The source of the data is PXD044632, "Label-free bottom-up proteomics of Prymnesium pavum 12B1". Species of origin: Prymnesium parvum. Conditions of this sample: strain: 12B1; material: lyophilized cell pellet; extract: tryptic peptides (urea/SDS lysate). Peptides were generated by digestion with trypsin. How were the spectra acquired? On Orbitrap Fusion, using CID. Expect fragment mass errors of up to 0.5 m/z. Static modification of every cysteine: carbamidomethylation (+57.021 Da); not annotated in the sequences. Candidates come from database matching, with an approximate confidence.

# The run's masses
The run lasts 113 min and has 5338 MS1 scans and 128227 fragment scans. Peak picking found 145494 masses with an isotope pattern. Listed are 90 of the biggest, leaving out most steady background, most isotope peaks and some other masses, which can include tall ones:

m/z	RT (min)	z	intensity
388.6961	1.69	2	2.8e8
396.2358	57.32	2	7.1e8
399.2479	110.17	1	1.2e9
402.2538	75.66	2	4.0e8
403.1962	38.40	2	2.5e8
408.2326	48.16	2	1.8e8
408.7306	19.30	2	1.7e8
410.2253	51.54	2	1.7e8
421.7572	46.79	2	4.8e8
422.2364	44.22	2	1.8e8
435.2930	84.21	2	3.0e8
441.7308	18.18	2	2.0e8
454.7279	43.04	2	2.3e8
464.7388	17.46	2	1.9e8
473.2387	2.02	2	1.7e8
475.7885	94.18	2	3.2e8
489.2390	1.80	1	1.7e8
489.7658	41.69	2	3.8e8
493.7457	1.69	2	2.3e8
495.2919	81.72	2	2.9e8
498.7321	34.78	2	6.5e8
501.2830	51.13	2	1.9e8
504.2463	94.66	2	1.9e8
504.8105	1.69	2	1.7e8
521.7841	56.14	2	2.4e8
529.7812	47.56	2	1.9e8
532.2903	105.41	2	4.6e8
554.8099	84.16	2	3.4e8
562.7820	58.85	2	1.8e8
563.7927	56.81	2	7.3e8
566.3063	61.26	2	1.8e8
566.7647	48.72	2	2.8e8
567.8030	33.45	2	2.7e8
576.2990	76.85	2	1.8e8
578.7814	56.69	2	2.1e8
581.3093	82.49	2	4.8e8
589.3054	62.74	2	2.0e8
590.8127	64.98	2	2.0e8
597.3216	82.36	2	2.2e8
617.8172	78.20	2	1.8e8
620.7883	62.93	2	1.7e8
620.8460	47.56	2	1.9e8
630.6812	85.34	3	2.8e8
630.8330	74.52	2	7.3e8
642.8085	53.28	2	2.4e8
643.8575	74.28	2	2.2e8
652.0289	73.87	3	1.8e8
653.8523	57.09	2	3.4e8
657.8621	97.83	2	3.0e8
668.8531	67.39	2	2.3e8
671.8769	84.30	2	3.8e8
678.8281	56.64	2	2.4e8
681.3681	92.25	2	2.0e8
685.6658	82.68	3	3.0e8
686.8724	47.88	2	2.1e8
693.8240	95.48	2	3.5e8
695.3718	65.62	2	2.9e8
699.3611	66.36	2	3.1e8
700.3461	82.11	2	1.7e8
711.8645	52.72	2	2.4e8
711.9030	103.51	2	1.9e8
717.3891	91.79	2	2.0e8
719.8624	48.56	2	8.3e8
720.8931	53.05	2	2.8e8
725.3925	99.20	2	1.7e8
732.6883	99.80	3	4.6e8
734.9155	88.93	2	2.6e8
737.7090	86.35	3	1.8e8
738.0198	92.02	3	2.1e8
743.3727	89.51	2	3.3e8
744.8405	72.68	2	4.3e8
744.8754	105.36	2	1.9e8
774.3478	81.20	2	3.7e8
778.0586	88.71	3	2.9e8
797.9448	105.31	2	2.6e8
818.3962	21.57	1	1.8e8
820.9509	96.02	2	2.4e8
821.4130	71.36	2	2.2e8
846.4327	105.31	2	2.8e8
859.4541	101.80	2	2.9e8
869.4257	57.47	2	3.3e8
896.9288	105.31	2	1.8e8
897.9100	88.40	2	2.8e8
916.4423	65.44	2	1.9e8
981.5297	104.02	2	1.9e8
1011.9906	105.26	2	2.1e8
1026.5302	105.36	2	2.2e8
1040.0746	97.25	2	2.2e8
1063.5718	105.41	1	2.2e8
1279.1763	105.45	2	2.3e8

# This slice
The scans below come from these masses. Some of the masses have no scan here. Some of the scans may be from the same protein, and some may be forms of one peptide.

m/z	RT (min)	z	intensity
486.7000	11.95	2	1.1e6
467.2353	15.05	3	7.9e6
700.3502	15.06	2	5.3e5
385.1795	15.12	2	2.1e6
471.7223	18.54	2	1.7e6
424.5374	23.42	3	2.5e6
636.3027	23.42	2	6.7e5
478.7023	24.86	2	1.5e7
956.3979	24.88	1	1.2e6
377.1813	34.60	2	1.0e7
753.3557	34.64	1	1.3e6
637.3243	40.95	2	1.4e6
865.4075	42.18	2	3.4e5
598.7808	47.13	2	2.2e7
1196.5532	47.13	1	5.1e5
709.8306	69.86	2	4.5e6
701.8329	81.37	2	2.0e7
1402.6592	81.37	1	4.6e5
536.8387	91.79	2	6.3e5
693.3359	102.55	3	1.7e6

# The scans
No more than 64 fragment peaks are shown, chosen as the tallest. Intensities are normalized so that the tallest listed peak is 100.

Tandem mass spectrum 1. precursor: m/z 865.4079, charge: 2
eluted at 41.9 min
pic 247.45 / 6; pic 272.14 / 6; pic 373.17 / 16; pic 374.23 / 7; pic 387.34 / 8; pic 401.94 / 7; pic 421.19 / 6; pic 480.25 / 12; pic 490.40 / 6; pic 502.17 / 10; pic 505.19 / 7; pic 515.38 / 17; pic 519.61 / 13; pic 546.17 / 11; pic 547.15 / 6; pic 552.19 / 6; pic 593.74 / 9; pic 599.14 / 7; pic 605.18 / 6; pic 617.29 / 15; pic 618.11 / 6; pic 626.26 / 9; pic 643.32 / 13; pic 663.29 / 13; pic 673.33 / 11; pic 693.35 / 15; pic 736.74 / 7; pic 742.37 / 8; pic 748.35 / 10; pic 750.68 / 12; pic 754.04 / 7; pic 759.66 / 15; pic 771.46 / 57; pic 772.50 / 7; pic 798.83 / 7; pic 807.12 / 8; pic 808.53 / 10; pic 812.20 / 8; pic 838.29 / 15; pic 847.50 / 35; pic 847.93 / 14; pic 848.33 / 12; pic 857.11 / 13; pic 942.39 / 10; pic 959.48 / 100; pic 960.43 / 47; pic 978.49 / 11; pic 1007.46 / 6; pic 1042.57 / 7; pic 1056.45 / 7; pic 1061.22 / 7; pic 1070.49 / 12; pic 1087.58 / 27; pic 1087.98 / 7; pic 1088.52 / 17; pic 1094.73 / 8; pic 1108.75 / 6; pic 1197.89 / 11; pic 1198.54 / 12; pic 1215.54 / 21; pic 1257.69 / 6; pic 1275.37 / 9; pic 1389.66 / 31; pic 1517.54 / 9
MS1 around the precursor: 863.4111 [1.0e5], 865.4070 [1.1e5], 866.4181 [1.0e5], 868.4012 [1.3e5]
Assignments:
373.17 y(3) +PTR
502.17 y(4) +E
617.29 y(5) +D
748.35 y(6) +M
959.48 y(8) +PN
480.25 y(8)++
1087.58 y(9) +Q
1215.54 y(10) +Q
1389.66 y(12) +SS
759.66 y(13)++ +Q
515.38 b(5)
643.32 b(6) +Q
771.46 b(7) +Q
942.39 y(8)-NH3
1070.49 y(9)-NH3
1198.54 y(10)-NH3
807.12 y(14)-H2O++
626.26 b(6)-NH3
618.11 y(5) iso1
772.50 b(7) iso1
960.43 y(8) iso1
Top candidate: VLQSSQQPNMDEPTR
Confidence: firm, 99%
Also possible: none found

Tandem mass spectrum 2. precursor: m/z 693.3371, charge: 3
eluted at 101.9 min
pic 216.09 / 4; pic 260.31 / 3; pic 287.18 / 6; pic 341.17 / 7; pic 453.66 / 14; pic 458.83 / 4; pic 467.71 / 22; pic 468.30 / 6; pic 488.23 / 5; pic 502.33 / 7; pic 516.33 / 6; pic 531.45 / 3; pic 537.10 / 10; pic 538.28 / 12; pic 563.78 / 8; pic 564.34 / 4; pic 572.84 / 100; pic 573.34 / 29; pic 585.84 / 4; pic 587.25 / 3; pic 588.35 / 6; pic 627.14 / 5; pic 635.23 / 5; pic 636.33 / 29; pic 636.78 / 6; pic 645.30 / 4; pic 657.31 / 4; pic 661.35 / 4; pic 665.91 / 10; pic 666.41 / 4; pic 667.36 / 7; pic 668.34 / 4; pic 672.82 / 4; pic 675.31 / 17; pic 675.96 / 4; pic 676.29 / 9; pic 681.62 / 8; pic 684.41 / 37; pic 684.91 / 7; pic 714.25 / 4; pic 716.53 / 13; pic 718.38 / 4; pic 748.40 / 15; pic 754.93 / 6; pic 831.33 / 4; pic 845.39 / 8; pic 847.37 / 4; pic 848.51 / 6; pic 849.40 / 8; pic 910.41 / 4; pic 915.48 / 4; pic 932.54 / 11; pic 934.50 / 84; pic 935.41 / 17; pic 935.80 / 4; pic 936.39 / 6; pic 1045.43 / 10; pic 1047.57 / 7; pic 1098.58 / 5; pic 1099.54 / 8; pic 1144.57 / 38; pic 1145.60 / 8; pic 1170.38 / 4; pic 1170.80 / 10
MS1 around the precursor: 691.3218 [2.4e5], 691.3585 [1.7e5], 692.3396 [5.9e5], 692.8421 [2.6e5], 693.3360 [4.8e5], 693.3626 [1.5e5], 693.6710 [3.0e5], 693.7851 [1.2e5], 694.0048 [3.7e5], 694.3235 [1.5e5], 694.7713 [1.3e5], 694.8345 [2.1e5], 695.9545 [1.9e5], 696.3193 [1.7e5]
Assignments:
260.31 y(2) +LK
502.33 y(4) +IE
716.53 y(6) +DV
932.54 y(8) +SE
1047.57 y(9) +D
1144.57 y(10) +P
572.84 y(10)++
665.91 y(11)++ +W
635.23 b(5)
748.40 b(6) +L
934.50 b(7) +W
467.71 b(7)++
516.33 b(8)++ +P
563.78 y(10)-H2O++
935.41 b(7) iso1
1145.60 y(10) iso1
Top candidate: TFDRDLWPDSEDVIELK
Confidence: firm, 99%
Also possible: none found

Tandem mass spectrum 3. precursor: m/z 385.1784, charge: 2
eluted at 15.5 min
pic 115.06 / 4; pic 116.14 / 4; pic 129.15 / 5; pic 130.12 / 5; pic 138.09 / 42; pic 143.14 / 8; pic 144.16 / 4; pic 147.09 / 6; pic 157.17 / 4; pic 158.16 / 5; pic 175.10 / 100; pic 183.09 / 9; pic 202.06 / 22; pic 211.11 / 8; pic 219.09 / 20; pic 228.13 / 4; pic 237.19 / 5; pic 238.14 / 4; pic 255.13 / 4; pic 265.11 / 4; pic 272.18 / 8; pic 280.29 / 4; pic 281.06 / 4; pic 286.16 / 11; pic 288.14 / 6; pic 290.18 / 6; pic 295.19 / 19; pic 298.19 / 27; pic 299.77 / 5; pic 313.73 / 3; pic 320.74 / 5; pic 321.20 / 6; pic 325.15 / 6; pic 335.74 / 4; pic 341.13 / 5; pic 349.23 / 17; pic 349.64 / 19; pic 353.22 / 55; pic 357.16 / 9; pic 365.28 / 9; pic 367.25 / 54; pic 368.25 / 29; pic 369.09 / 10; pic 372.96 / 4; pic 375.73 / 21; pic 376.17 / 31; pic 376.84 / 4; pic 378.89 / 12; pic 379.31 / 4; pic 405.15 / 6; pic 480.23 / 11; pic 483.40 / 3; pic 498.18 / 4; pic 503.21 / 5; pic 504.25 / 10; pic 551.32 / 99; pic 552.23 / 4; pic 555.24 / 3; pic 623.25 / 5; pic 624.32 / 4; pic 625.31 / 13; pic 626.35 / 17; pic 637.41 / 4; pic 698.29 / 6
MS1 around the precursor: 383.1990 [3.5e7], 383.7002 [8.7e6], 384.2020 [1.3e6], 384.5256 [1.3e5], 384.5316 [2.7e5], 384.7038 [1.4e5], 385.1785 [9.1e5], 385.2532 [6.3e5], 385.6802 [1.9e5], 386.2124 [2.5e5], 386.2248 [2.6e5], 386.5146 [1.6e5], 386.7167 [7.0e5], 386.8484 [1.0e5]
Assignments:
147.09 y(1) +K
365.28 y(3) +FA
480.23 y(4) +D
551.32 y(5) +A
698.29 y(6) +M[Oxidation]
349.64 y(6)++
219.09 b(2) +AM[Oxidation]
290.18 b(3) +A
405.15 b(4) +D
623.25 b(6) +FA
129.15 y(1)-H2O
272.18 b(3)-H2O
376.17 prec-H2O++
Top candidate: AM[Oxidation]ADFAK
Confidence: firm, 99%
Also possible: none found

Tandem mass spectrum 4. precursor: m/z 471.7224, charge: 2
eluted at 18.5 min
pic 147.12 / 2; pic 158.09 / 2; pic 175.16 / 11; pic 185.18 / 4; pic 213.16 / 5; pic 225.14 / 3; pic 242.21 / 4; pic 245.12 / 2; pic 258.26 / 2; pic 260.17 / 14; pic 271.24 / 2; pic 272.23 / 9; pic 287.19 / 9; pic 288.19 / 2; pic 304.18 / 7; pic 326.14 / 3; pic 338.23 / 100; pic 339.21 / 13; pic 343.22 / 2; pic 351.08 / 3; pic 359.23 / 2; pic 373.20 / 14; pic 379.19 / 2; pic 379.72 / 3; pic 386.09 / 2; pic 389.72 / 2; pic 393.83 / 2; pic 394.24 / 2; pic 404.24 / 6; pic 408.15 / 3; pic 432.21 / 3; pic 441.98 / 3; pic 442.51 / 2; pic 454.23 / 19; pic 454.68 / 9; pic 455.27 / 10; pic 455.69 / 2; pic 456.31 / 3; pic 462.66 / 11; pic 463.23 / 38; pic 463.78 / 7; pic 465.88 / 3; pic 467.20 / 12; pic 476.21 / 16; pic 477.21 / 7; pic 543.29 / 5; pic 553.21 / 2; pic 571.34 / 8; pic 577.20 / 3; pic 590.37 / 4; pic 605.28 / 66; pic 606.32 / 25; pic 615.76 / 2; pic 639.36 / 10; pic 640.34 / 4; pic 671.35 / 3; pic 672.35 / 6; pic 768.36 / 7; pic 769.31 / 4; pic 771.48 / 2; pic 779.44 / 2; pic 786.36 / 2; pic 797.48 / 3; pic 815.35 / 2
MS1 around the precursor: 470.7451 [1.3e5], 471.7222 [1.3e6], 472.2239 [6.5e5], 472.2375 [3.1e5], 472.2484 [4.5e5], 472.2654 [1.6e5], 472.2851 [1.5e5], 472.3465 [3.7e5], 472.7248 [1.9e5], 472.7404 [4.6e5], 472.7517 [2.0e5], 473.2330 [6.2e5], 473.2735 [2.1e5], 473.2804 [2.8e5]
Assignments:
175.16 y(1) +R
338.23 y(2) +Y
467.20 y(3) +E
639.36 y(5) +GD
304.18 b(2) +FR
476.21 b(4) +GD
605.28 b(5) +E
768.36 b(6) +Y
287.19 b(2)-NH3
343.22 b(3)-H2O
462.66 prec-H2O++
477.21 b(4) iso1
606.32 b(5) iso1
640.34 y(5) iso1
769.31 b(6) iso1
Top candidate: FRGDEYR
Confidence: speculative, 30%
Also possible: none found

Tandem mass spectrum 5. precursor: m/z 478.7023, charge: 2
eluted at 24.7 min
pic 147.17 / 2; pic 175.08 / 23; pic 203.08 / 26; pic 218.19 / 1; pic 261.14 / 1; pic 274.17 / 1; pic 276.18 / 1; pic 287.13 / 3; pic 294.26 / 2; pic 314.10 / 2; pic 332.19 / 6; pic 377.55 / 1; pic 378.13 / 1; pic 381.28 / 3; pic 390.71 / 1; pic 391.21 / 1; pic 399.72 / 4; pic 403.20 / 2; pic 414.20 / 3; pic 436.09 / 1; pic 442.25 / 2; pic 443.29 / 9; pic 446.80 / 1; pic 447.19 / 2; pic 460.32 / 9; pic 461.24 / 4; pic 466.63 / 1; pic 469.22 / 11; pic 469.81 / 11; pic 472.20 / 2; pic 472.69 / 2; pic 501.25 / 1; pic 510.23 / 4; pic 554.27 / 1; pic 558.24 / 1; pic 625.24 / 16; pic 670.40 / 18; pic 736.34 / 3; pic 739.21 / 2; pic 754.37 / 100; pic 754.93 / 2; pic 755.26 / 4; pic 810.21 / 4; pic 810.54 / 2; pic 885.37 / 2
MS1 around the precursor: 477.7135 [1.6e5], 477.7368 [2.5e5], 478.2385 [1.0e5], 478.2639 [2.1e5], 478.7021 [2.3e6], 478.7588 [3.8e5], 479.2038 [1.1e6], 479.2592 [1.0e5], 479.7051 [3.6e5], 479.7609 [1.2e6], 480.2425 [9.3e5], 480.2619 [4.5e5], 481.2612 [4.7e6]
Assignments:
147.17 y(1) +K
218.19 y(2) +A
381.28 y(3) +Y
510.23 y(4) +E
625.24 y(5) +D
754.37 y(6) +E
885.37 y(7) +M
443.29 y(7)++
203.08 b(2) +AM
332.19 b(3) +E
447.19 b(4) +D
810.21 b(7) +EYA
736.34 y(6)-H2O
175.08 a(2)
469.81 prec-H2O++
Top candidate: AMEDEYAK
Confidence: firm, 99%
Also possible: none found

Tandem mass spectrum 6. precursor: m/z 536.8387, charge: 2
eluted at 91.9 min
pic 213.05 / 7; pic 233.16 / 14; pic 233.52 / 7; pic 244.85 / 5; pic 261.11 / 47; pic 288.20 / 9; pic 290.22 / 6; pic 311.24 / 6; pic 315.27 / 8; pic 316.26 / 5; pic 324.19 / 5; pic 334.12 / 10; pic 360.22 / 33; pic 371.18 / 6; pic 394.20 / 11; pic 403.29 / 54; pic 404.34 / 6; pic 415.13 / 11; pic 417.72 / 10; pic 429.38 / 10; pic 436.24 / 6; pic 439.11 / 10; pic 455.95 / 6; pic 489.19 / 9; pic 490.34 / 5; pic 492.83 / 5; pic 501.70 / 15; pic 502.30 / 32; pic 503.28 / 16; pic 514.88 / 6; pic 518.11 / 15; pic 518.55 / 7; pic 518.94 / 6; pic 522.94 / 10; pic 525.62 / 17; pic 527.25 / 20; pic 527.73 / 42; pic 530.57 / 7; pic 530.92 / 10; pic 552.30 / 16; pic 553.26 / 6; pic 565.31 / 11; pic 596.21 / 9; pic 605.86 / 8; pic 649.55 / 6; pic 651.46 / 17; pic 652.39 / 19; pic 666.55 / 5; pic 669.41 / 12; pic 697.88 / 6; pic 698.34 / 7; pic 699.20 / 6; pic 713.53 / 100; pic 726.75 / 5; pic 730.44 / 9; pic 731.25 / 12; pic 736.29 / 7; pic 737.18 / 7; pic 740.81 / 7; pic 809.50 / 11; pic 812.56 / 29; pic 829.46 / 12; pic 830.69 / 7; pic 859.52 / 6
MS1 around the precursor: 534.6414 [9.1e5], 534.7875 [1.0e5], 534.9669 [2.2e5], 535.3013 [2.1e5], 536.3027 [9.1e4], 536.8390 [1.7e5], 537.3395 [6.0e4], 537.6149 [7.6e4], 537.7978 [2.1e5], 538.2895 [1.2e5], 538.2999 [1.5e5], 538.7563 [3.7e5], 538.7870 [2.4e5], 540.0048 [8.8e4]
Assignments:
503.28 y(5)
713.53 y(7) +PI
812.56 y(8) +V
261.11 b(2) +IF
360.22 b(3) +V
669.41 b(6) +PIV
552.30 b(5)-H2O
651.46 b(6)-H2O
809.50 b(8)-H2O
233.16 a(2)
527.73 prec-H2O++
553.26 b(5)-H2O iso1
Top candidate: IFVPIVGTVK
Confidence: firm, 99%
Also possible: none found

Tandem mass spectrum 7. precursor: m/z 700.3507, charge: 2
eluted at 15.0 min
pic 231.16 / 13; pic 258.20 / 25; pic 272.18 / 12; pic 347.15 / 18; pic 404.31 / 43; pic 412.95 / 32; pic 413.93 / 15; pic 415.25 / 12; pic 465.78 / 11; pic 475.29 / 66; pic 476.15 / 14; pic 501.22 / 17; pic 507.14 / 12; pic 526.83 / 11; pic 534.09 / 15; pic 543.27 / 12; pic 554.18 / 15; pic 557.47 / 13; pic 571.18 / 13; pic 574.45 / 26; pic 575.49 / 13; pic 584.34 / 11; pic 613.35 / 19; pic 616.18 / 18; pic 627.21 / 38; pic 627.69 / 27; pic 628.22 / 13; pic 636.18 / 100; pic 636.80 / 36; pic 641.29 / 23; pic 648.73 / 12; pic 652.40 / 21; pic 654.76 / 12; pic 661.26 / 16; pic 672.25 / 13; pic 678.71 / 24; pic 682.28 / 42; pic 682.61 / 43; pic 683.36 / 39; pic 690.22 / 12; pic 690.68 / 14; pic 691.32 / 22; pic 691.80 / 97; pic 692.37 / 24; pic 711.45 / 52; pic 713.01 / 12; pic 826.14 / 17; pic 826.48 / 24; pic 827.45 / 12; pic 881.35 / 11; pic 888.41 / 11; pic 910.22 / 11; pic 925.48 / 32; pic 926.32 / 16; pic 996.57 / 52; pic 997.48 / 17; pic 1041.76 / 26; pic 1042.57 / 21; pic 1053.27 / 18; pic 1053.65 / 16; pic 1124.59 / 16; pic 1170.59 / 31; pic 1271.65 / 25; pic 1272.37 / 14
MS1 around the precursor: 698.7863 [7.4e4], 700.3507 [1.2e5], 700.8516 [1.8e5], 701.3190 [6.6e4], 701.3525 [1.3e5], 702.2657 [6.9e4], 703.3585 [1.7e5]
Assignments:
347.15 y(3) +AEK
404.31 y(4) +G
475.29 y(5) +A
574.45 y(6) +V
711.45 y(7) +H
412.95 y(8)++ +I
1170.59 y(11) +ECG
1271.65 y(12) +T
636.18 y(12)++
826.48 b(7)
925.48 b(8) +V
996.57 b(9) +A
1053.65 b(10) +G
1124.59 b(11) +A
258.20 y(2)-H2O
501.22 b(4)-H2O
691.80 prec-H2O++
476.15 y(5) iso1
827.45 b(7) iso1
926.32 b(8) iso1
997.48 b(9) iso1
Top candidate: KTECGIHVAGAEK
Confidence: firm, 99%
Also possible: none found

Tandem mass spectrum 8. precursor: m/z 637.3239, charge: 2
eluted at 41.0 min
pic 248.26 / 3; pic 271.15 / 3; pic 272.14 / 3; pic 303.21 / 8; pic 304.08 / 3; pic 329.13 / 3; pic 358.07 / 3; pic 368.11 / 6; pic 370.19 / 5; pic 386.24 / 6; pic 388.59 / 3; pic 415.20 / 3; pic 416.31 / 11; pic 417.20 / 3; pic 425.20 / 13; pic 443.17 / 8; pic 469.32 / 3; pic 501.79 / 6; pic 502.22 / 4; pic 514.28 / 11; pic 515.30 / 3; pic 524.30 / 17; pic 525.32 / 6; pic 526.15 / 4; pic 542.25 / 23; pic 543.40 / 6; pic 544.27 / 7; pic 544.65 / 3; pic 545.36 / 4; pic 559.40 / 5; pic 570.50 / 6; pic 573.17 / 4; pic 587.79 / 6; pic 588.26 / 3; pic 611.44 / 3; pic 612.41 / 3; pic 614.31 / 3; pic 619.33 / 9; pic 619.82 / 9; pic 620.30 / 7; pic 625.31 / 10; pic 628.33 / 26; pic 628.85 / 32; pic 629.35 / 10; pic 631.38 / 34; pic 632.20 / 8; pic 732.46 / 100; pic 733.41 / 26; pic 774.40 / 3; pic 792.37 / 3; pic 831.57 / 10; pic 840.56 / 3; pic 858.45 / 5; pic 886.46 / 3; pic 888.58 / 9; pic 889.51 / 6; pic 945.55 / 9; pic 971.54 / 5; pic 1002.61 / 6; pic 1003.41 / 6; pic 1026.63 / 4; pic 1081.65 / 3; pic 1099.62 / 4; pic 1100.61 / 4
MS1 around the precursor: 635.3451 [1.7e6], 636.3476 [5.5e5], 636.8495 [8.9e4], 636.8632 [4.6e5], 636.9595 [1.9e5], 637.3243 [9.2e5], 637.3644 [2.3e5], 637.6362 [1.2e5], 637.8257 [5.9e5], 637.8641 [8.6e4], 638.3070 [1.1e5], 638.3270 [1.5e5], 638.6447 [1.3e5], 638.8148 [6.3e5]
Assignments:
303.21 y(2) +QR
416.31 y(3) +L
544.27 y(4) +Q
631.38 y(5) +S
732.46 y(6) +T
831.57 y(7) +V
888.58 y(8) +G
945.55 y(9) +G
1002.61 y(10) +G
501.79 y(10)++
559.40 y(11)++ +D
587.79 y(12)++ +G
329.13 b(4)
386.24 b(5) +G
443.17 b(6) +G
542.25 b(7) +V
858.45 b(10) +TSQ
971.54 b(11) +L
614.31 y(5)-NH3
368.11 b(5)-H2O
425.20 b(6)-H2O
524.30 b(7)-H2O
625.31 b(8)-H2O
1081.65 b(12)-H2O
415.20 a(6)
514.28 a(7)
628.33 prec-H2O++
417.20 y(3) iso1
525.32 b(7)-H2O iso1
543.40 b(7) iso1
632.20 y(5) iso1
733.41 y(6) iso1
Top candidate: VGDGGGVTSQLQR
Confidence: firm, 99%
Also possible: none found

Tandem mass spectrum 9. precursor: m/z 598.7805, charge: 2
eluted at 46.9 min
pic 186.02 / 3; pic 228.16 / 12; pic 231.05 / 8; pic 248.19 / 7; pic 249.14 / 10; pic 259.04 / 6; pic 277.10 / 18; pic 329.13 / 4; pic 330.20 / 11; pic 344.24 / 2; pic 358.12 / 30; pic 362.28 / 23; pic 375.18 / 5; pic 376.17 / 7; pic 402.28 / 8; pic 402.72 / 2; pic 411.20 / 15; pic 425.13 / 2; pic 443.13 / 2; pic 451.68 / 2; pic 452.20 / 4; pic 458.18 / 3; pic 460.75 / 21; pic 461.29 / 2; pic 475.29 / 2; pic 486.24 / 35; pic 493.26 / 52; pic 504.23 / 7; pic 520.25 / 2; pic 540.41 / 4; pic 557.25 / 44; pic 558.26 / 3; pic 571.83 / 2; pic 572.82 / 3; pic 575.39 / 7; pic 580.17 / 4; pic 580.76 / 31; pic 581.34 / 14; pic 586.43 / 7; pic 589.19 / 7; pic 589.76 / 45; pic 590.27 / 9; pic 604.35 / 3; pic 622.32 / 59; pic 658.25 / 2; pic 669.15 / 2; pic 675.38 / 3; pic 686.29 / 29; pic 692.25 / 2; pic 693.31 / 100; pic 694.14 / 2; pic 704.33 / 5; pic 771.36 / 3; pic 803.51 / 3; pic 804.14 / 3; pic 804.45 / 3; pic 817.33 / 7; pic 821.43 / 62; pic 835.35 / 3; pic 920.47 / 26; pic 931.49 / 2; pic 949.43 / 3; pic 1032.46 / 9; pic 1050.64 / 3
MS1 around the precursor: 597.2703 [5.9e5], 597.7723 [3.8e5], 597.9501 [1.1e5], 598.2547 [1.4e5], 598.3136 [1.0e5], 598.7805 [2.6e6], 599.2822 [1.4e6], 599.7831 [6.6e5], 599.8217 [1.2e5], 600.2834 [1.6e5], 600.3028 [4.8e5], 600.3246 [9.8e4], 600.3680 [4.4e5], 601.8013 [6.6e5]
Assignments:
248.19 y(2) +TK
362.28 y(3) +N
493.26 y(4) +M
622.32 y(5) +E
693.31 y(6) +A
821.43 y(7) +Q
411.20 y(7)++
920.47 y(8) +V
460.75 y(8)++
277.10 b(2) +EF
376.17 b(3) +V
504.23 b(4) +Q
575.39 b(5) +A
704.33 b(6) +E
835.35 b(7) +M
949.43 b(8) +N
231.05 y(2)-NH3
344.24 y(3)-H2O
475.29 y(4)-H2O
604.35 y(5)-H2O
675.38 y(6)-H2O
402.28 y(7)-H2O++
259.04 b(2)-H2O
358.12 b(3)-H2O
486.24 b(4)-H2O
557.25 b(5)-H2O
686.29 b(6)-H2O
817.33 b(7)-H2O
931.49 b(8)-H2O
1032.46 b(9)-H2O
249.14 a(2)
589.76 prec-H2O++
694.14 y(6) iso1
Top candidate: EFVQAEMNTK
Confidence: firm, 99%
Also possible: none found

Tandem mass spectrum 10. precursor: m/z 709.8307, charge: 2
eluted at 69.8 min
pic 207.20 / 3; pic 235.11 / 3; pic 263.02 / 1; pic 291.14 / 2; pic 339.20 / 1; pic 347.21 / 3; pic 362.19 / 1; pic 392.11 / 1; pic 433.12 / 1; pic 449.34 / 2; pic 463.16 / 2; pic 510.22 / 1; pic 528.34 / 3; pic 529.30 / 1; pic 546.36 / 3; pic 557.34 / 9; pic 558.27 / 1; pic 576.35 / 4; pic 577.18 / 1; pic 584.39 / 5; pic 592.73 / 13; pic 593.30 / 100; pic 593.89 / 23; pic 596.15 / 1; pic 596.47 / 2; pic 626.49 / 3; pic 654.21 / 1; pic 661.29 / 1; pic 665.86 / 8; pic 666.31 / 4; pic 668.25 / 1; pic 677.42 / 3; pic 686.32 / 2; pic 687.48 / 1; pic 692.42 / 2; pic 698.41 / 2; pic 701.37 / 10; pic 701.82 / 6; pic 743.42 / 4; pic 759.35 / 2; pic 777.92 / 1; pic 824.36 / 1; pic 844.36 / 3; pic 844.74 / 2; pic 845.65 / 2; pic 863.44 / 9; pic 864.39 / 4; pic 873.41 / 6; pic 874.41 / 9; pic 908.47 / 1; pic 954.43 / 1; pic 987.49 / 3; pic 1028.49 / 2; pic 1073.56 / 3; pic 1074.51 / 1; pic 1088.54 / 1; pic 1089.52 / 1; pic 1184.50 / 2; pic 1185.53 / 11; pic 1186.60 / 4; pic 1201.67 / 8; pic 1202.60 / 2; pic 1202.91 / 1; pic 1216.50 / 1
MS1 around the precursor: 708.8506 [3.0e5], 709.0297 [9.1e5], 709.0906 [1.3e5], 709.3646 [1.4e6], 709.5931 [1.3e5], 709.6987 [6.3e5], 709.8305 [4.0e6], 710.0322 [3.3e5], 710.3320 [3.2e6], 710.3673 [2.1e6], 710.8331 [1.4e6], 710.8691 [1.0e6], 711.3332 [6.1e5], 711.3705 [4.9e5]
Assignments:
449.34 y(5)
873.41 y(8) +NYM[Oxidation]
592.73 y(11)++ +PTI
666.31 y(12)++ +F
235.11 b(2) +SF
546.36 b(5) +PTI
528.34 b(5)-H2O
207.20 a(2)
Top candidate: SFPTINYM[Oxidation]SASGK
Confidence: good, 90%
Also possible: none found

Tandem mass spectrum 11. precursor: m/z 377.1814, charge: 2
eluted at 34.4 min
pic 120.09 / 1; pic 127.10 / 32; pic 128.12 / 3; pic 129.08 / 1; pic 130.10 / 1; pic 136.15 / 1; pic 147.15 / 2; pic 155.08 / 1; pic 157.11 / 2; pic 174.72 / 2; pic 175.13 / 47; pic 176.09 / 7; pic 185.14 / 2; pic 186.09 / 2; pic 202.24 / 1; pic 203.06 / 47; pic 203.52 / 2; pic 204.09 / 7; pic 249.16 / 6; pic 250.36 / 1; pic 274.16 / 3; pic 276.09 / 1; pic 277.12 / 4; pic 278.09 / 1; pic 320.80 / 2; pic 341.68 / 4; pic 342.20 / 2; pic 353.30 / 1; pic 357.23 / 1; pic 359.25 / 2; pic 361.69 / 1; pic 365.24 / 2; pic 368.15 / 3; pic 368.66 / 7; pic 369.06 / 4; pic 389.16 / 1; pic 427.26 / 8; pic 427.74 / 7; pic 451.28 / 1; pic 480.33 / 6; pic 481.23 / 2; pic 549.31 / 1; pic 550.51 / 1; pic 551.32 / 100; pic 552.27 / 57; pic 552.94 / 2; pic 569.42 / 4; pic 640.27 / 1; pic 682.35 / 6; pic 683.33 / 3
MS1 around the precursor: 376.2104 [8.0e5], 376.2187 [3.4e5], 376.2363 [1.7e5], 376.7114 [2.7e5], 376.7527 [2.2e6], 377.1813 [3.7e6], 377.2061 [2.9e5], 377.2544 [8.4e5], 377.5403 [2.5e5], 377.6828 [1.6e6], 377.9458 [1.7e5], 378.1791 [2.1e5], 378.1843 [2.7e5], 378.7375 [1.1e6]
Against scan 3, the neutral mass is about 15.99 Da lighter. The peaks in common include that scan's y(4) and y(5). Shifted by that mass, divided by the ion's charge: that scan's b(2) to 203.06, b(3) to 274.16, y(6) to 682.35, y(6)++ to 341.68.
Assignments:
480.33 y(4)
551.32 y(5) +A
682.35 y(6) +M
341.68 y(6)++
203.06 b(2) +AM
274.16 b(3) +A
175.13 a(2)
481.23 y(4) iso1
683.33 y(6) iso1
Top candidate: AMADFAK
Confidence: good, 95%
Also possible: none found

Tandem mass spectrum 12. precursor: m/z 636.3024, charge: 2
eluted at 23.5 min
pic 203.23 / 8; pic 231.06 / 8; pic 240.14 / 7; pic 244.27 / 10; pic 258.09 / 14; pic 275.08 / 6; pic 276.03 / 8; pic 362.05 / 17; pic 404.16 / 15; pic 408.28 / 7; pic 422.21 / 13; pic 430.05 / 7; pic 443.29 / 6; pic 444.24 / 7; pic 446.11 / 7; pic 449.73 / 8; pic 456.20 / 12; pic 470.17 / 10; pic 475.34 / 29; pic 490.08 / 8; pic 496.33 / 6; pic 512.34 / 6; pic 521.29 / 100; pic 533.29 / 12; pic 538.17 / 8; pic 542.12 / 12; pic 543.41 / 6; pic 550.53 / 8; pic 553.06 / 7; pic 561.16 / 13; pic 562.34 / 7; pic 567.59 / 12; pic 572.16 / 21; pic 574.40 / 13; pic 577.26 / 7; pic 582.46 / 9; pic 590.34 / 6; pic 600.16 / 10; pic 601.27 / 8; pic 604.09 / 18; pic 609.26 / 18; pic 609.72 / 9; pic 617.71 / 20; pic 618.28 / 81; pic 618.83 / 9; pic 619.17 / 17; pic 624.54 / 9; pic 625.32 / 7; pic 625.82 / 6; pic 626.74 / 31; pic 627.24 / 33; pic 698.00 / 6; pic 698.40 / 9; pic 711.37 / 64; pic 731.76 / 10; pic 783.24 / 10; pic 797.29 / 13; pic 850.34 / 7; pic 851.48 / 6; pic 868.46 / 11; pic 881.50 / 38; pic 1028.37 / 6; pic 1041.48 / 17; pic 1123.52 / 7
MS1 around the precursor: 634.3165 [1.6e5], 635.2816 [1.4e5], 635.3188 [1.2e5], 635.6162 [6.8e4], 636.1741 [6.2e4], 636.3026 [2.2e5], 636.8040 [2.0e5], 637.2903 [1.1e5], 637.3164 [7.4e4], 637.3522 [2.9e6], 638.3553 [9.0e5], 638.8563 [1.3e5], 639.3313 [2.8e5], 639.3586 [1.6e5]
Against scan 7, the neutral mass is about 128.10 Da lighter. The peaks in common include scan 7's y(4), y(5), y(6) and y(7). Shifted by that mass: scan 7's b(7) to 698.40 (b(6) here), b(8) to 797.29 (b(7) here), b(9) to 868.46 (b(8) here).
Assignments:
276.03 y(2) +EK
404.16 y(4) +GA
475.34 y(5) +A
574.40 y(6) +V
711.37 y(7) +H
881.50 y(9) +GI
1041.48 y(10) +C
521.29 y(10)++
231.06 b(2) +TE
561.16 b(5) +CGI
698.40 b(6) +H
797.29 b(7) +V
868.46 b(8) +A
258.09 y(2)-H2O
430.05 b(4)-H2O
543.41 b(5)-H2O
850.34 b(8)-H2O
203.23 a(2)
533.29 a(5)
627.24 prec-H2O++
Top candidate: TECGIHVAGAEK
Confidence: firm, 99%
Also possible: none found

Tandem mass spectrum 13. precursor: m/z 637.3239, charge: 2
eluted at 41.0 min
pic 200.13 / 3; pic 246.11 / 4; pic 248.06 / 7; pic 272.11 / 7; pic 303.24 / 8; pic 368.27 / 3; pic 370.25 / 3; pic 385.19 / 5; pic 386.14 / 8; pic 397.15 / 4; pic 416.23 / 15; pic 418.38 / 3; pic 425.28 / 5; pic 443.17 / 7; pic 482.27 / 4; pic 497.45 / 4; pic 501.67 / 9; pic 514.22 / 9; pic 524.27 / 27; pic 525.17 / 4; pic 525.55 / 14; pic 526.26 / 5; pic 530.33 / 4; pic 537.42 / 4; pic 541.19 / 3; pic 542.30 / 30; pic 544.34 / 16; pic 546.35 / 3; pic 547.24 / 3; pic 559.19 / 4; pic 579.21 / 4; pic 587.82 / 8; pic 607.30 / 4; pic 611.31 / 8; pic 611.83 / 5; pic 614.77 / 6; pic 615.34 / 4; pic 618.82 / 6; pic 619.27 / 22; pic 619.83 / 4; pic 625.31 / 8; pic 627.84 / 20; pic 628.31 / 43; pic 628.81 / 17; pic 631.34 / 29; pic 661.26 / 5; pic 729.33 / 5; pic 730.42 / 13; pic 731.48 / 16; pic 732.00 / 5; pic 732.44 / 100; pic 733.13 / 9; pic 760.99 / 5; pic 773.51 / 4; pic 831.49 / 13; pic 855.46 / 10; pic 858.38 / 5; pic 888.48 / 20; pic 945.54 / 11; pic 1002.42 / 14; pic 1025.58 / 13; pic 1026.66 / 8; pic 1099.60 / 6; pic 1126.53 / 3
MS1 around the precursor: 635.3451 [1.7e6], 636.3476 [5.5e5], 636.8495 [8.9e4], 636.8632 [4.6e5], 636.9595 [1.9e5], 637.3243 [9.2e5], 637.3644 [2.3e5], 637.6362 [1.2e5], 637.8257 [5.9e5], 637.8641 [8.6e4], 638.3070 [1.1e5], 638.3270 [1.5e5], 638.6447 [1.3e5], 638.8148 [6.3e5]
Same precursor as scan 8 and at about the same time. Recurring here: scan 8's y(5), y(6), y(7), y(8), y(9), y(10), y(10)++ and y(12)++.
Assignments:
303.24 y(2) +QR
544.34 y(4) +QL
631.34 y(5) +S
732.44 y(6) +T
831.49 y(7) +V
888.48 y(8) +G
945.54 y(9) +G
1002.42 y(10) +G
501.67 y(10)++
587.82 y(12)++ +GD
272.11 b(3) +VGD
386.14 b(5) +GG
443.17 b(6) +G
542.30 b(7) +V
730.42 b(9) +TS
858.38 b(10) +Q
526.26 y(4)-H2O
368.27 b(5)-H2O
425.28 b(6)-H2O
524.27 b(7)-H2O
625.31 b(8)-H2O
615.34 a(8)
416.23 y(3) or y(7)++
628.31 prec-H2O++
525.17 b(7)-H2O iso1
Top candidate: VGDGGGVTSQLQR
Confidence: firm, 99%
Also possible: none found

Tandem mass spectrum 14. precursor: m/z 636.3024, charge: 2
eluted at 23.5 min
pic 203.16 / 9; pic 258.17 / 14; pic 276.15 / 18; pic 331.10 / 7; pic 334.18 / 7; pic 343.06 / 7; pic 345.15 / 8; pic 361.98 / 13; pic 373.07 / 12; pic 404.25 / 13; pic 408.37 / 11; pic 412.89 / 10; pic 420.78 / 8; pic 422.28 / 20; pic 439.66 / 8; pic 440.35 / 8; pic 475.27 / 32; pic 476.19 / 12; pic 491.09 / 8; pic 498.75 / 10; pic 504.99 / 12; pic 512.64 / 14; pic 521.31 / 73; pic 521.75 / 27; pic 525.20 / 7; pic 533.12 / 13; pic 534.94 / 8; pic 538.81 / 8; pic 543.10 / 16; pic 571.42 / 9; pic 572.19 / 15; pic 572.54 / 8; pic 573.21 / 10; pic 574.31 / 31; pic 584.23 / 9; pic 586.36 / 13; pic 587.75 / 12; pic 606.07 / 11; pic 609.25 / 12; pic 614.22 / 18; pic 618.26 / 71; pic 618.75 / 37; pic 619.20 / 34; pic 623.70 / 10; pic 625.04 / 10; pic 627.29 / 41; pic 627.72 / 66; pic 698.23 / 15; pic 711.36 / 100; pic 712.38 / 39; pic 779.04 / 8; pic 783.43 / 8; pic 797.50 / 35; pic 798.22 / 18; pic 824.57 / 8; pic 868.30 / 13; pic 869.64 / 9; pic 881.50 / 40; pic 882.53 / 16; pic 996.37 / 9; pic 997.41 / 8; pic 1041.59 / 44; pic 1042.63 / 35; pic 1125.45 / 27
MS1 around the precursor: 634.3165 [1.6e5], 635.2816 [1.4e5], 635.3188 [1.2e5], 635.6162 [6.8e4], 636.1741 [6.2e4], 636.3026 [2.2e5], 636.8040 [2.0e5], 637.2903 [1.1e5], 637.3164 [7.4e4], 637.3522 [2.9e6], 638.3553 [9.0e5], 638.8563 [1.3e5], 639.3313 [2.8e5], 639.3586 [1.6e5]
The same precursor as scan 12 and at about the same time. The peaks in common include scan 12's y(2), y(4), y(5), y(6), y(7), y(9), y(10) and y(10)++.
Assignments:
276.15 y(2) +EK
404.25 y(4) +GA
475.27 y(5) +A
574.31 y(6) +V
711.36 y(7) +H
824.57 y(8) +I
412.89 y(8)++
881.50 y(9) +G
1041.59 y(10) +C
521.31 y(10)++
698.23 b(6)
797.50 b(7) +V
868.30 b(8) +A
996.37 b(10) +GA
498.75 b(10)++
1125.45 b(11) +E
258.17 y(2)-H2O
373.07 b(3)-H2O
203.16 a(2)
627.72 prec-H2O++
476.19 y(5) iso1
712.38 y(7) iso1
882.53 y(9) iso1
1042.63 y(10) iso1
Top candidate: TECGIHVAGAEK
Confidence: firm, 99%
Also possible: none found

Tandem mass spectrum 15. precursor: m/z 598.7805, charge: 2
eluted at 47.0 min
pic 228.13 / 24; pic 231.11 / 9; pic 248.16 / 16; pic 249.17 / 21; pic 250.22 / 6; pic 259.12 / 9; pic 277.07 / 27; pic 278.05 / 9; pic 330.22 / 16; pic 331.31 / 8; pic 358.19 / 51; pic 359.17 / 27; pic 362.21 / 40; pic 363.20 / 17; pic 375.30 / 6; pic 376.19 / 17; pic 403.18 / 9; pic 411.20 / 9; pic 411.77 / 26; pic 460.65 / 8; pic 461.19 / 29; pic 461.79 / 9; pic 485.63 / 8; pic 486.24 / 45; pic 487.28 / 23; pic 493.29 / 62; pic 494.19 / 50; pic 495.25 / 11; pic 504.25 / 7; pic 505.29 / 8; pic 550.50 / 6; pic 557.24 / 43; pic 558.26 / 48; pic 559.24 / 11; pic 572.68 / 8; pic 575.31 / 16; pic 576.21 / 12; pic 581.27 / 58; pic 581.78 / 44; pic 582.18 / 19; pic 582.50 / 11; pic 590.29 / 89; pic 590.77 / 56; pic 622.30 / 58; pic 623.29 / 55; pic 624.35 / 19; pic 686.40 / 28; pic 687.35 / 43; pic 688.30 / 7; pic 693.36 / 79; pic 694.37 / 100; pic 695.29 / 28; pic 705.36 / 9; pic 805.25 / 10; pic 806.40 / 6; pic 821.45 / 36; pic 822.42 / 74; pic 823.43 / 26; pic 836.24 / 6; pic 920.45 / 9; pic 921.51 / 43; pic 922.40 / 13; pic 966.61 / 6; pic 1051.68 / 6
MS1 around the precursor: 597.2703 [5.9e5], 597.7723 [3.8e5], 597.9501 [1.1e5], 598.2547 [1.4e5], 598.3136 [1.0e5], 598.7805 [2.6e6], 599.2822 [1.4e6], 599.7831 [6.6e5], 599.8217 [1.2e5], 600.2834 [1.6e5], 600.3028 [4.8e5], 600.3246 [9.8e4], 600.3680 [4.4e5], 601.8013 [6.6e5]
Same precursor as scan 9 and at about the same time. The peaks in common include that scan's y(3), y(4), y(5), y(6), y(7), y(7)++, y(8) and y(8)++.
Assignments:
248.16 y(2) +TK
362.21 y(3) +N
493.29 y(4) +M
622.30 y(5) +E
693.36 y(6) +A
821.45 y(7) +Q
411.20 y(7)++
920.45 y(8) +V
460.65 y(8)++
277.07 b(2) +EF
376.19 b(3) +V
504.25 b(4) +Q
575.31 b(5) +A
231.11 y(2)-NH3
259.12 b(2)-H2O
358.19 b(3)-H2O
486.24 b(4)-H2O
558.26 b(5)-NH3
686.40 b(6)-H2O
687.35 b(6)-NH3
249.17 a(2)
590.77 prec-NH3++
559.24 b(5)-NH3 iso1
688.30 b(6)-NH3 iso1
Top candidate: EFVQAEMNTK
Confidence: firm, 99%
Also possible: none found

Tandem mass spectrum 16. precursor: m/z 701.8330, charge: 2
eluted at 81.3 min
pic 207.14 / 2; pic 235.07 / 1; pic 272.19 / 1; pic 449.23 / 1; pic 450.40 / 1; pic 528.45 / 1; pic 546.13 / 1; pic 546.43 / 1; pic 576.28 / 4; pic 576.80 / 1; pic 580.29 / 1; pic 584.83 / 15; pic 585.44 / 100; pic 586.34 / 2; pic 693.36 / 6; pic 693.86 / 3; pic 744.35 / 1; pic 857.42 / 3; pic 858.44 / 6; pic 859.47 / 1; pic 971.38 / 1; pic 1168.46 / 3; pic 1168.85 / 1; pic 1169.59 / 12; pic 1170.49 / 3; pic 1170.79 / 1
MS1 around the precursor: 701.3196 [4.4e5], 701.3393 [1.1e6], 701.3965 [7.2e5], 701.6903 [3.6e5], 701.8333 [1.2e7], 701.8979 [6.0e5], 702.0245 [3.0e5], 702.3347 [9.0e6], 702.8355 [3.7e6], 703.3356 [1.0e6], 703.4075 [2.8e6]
Against scan 10, this peptide measures about 16.00 Da lighter. The peaks in common include that scan's y(5). Shifted by that mass, divided by the ion's charge: that scan's y(8) to 857.42, y(11)++ to 584.83.
Assignments:
449.23 y(5)
857.42 y(8) +NYM
1168.46 y(11) +PTI
584.83 y(11)++
207.14 a(2)
Top candidate: SFPTINYMSASGK
Confidence: good, 90%
Also possible: none found

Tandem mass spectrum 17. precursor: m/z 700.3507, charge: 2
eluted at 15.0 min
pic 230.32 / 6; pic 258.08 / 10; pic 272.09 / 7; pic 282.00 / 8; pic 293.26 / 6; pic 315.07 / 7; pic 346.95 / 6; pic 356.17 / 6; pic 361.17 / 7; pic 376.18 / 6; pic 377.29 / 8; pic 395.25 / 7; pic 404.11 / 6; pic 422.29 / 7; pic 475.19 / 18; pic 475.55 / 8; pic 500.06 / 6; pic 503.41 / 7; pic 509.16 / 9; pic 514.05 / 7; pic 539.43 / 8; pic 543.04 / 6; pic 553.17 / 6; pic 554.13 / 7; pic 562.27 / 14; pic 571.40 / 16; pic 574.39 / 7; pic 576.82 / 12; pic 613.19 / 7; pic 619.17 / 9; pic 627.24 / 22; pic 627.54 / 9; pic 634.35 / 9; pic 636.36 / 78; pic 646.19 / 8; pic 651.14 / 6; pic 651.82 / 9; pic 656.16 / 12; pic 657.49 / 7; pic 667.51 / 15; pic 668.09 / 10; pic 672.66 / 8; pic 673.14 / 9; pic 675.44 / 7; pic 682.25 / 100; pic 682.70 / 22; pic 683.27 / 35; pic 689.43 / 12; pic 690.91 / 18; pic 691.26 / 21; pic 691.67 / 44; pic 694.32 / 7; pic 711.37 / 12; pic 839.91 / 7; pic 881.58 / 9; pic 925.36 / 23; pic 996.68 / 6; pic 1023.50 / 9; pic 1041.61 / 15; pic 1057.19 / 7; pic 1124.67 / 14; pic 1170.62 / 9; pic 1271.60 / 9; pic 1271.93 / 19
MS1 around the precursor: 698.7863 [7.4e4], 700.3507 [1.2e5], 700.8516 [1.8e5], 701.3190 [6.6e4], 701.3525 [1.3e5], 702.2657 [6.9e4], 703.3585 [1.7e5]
Same precursor as scan 7 and at about the same time. Recurring here: scan 7's b(11), y(4), y(5), y(6), y(7), y(11), y(12) and y(12)++.
Assignments:
404.11 y(4)
475.19 y(5) +A
574.39 y(6) +V
711.37 y(7) +H
356.17 y(7)++
881.58 y(9) +GI
1041.61 y(10) +C
1170.62 y(11) +E
1271.60 y(12) +T
636.36 y(12)++
230.32 b(2) +KT
689.43 b(6)
925.36 b(8) +HV
996.68 b(9) +A
1124.67 b(11) +GA
694.32 y(7)-NH3
1023.50 y(10)-H2O
627.54 b(12)++ or y(12)-H2O++
691.67 prec-H2O++
Top candidate: KTECGIHVAGAEK
Confidence: firm, 99%
Also possible: none found

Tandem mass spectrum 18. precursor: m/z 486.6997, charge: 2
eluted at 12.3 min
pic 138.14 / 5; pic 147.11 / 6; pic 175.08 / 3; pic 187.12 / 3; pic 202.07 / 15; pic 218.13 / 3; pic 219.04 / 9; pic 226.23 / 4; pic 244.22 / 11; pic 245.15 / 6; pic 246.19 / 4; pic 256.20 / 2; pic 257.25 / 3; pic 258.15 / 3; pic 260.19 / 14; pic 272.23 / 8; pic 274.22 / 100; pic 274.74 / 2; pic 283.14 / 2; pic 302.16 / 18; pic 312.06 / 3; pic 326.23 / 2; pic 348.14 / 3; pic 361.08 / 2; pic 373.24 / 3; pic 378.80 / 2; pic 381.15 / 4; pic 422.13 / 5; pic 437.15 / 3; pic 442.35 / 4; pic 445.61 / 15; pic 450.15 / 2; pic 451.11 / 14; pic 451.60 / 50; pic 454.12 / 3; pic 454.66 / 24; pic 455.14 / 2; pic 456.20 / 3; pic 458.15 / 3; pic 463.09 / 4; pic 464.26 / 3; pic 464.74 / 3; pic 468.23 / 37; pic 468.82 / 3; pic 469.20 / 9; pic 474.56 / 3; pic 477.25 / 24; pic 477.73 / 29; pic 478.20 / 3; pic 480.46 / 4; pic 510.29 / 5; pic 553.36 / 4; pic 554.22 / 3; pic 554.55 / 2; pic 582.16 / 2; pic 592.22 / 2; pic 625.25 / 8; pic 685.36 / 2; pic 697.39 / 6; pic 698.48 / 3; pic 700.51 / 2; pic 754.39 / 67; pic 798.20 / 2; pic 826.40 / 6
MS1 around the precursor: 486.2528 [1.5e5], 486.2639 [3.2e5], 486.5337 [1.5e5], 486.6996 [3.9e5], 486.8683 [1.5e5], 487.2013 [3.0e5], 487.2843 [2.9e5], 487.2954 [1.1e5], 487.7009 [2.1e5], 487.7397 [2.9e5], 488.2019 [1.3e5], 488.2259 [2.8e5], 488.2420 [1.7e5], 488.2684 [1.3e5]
Relative to scan 5, this peptide measures about 15.99 Da heavier. Shared peaks include scan 5's y(1), y(2), y(3), y(4), y(5) and y(6). Moved by the same mass, divided by the ion's charge: scan 5's b(2) to 219.04, b(3) to 348.14, b(4) to 463.09, b(7) to 826.40, y(7)++ to 451.60.
Assignments:
147.11 y(1) +K
218.13 y(2) +A
381.15 y(3) +Y
510.29 y(4) +E
625.25 y(5) +D
754.39 y(6) +E
451.60 y(7)++ +M[Oxidation]
219.04 b(2) +AM[Oxidation]
348.14 b(3) +E
463.09 b(4) +D
592.22 b(5) +E
826.40 b(7) +YA
202.07 b(2)-NH3
477.73 prec-H2O++
Top candidate: AM[Oxidation]EDEYAK
Confidence: firm, 99%
Also possible: none found

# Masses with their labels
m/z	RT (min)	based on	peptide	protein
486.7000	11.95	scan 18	AM[Oxidation]EDEYAK	Thioredoxin domain-containing protein (A0AB34K6I6)
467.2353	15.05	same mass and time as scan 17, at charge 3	KTECGIHVAGAEK	Thioredoxin domain-containing protein (A0AB34K6I6)
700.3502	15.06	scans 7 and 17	KTECGIHVAGAEK	Thioredoxin domain-containing protein (A0AB34K6I6)
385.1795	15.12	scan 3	AM[Oxidation]ADFAK	Thioredoxin domain-containing protein (A0AB34K6I6)
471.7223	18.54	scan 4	FRGDEYR (only a guess)	Thioredoxin domain-containing protein (A0AB34K6I6), if the peptide is right
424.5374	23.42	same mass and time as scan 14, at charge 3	TECGIHVAGAEK	Thioredoxin domain-containing protein (A0AB34K6I6)
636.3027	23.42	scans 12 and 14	TECGIHVAGAEK	Thioredoxin domain-containing protein (A0AB34K6I6)
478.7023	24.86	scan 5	AMEDEYAK	Thioredoxin domain-containing protein (A0AB34K6I6)
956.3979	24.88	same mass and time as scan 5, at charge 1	AMEDEYAK	Thioredoxin domain-containing protein (A0AB34K6I6)
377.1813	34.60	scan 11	AMADFAK	Thioredoxin domain-containing protein (A0AB34K6I6)
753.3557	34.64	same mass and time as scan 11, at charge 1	AMADFAK	Thioredoxin domain-containing protein (A0AB34K6I6)
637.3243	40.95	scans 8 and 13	VGDGGGVTSQLQR	Nucleoporin Nup133/Nup155-like C-terminal domain-containing protein (A0AB34JWT0)
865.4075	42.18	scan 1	VLQSSQQPNMDEPTR	Nucleoporin Nup133/Nup155-like C-terminal domain-containing protein (A0AB34JWT0)
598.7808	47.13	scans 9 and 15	EFVQAEMNTK	Thioredoxin domain-containing protein (A0AB34K6I6)
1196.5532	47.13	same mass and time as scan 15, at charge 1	EFVQAEMNTK	Thioredoxin domain-containing protein (A0AB34K6I6)
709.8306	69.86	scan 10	SFPTINYM[Oxidation]SASGK	Thioredoxin domain-containing protein (A0AB34K6I6)
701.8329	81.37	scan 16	SFPTINYMSASGK	Thioredoxin domain-containing protein (A0AB34K6I6)
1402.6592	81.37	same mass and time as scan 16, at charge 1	SFPTINYMSASGK	Thioredoxin domain-containing protein (A0AB34K6I6)
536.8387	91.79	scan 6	IFVPIVGTVK	Nucleoporin Nup133/Nup155-like C-terminal domain-containing protein (A0AB34JWT0)
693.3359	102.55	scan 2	TFDRDLWPDSEDVIELK	Thioredoxin domain-containing protein (A0AB34K6I6)

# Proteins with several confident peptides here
- Scans 1, 6, 8 and 13: 3 peptides of Nucleoporin Nup133/Nup155-like C-terminal domain-containing protein (AB1Y20_014887, A0AB34JWT0). These scans cover residues 90-102, 121-135 and 145-154 of its 705 residues.
- Scans 2, 3, 5, 7, 9, 10, 11, 12, 14, 15, 16, 17 and 18: 7 peptides of Thioredoxin domain-containing protein (AB1Y20_000819, A0AB34K6I6). These scans cover residues 318-347, 376-383, 402-424 and 437-443 of its 448 residues. Scan 4 may belong here too.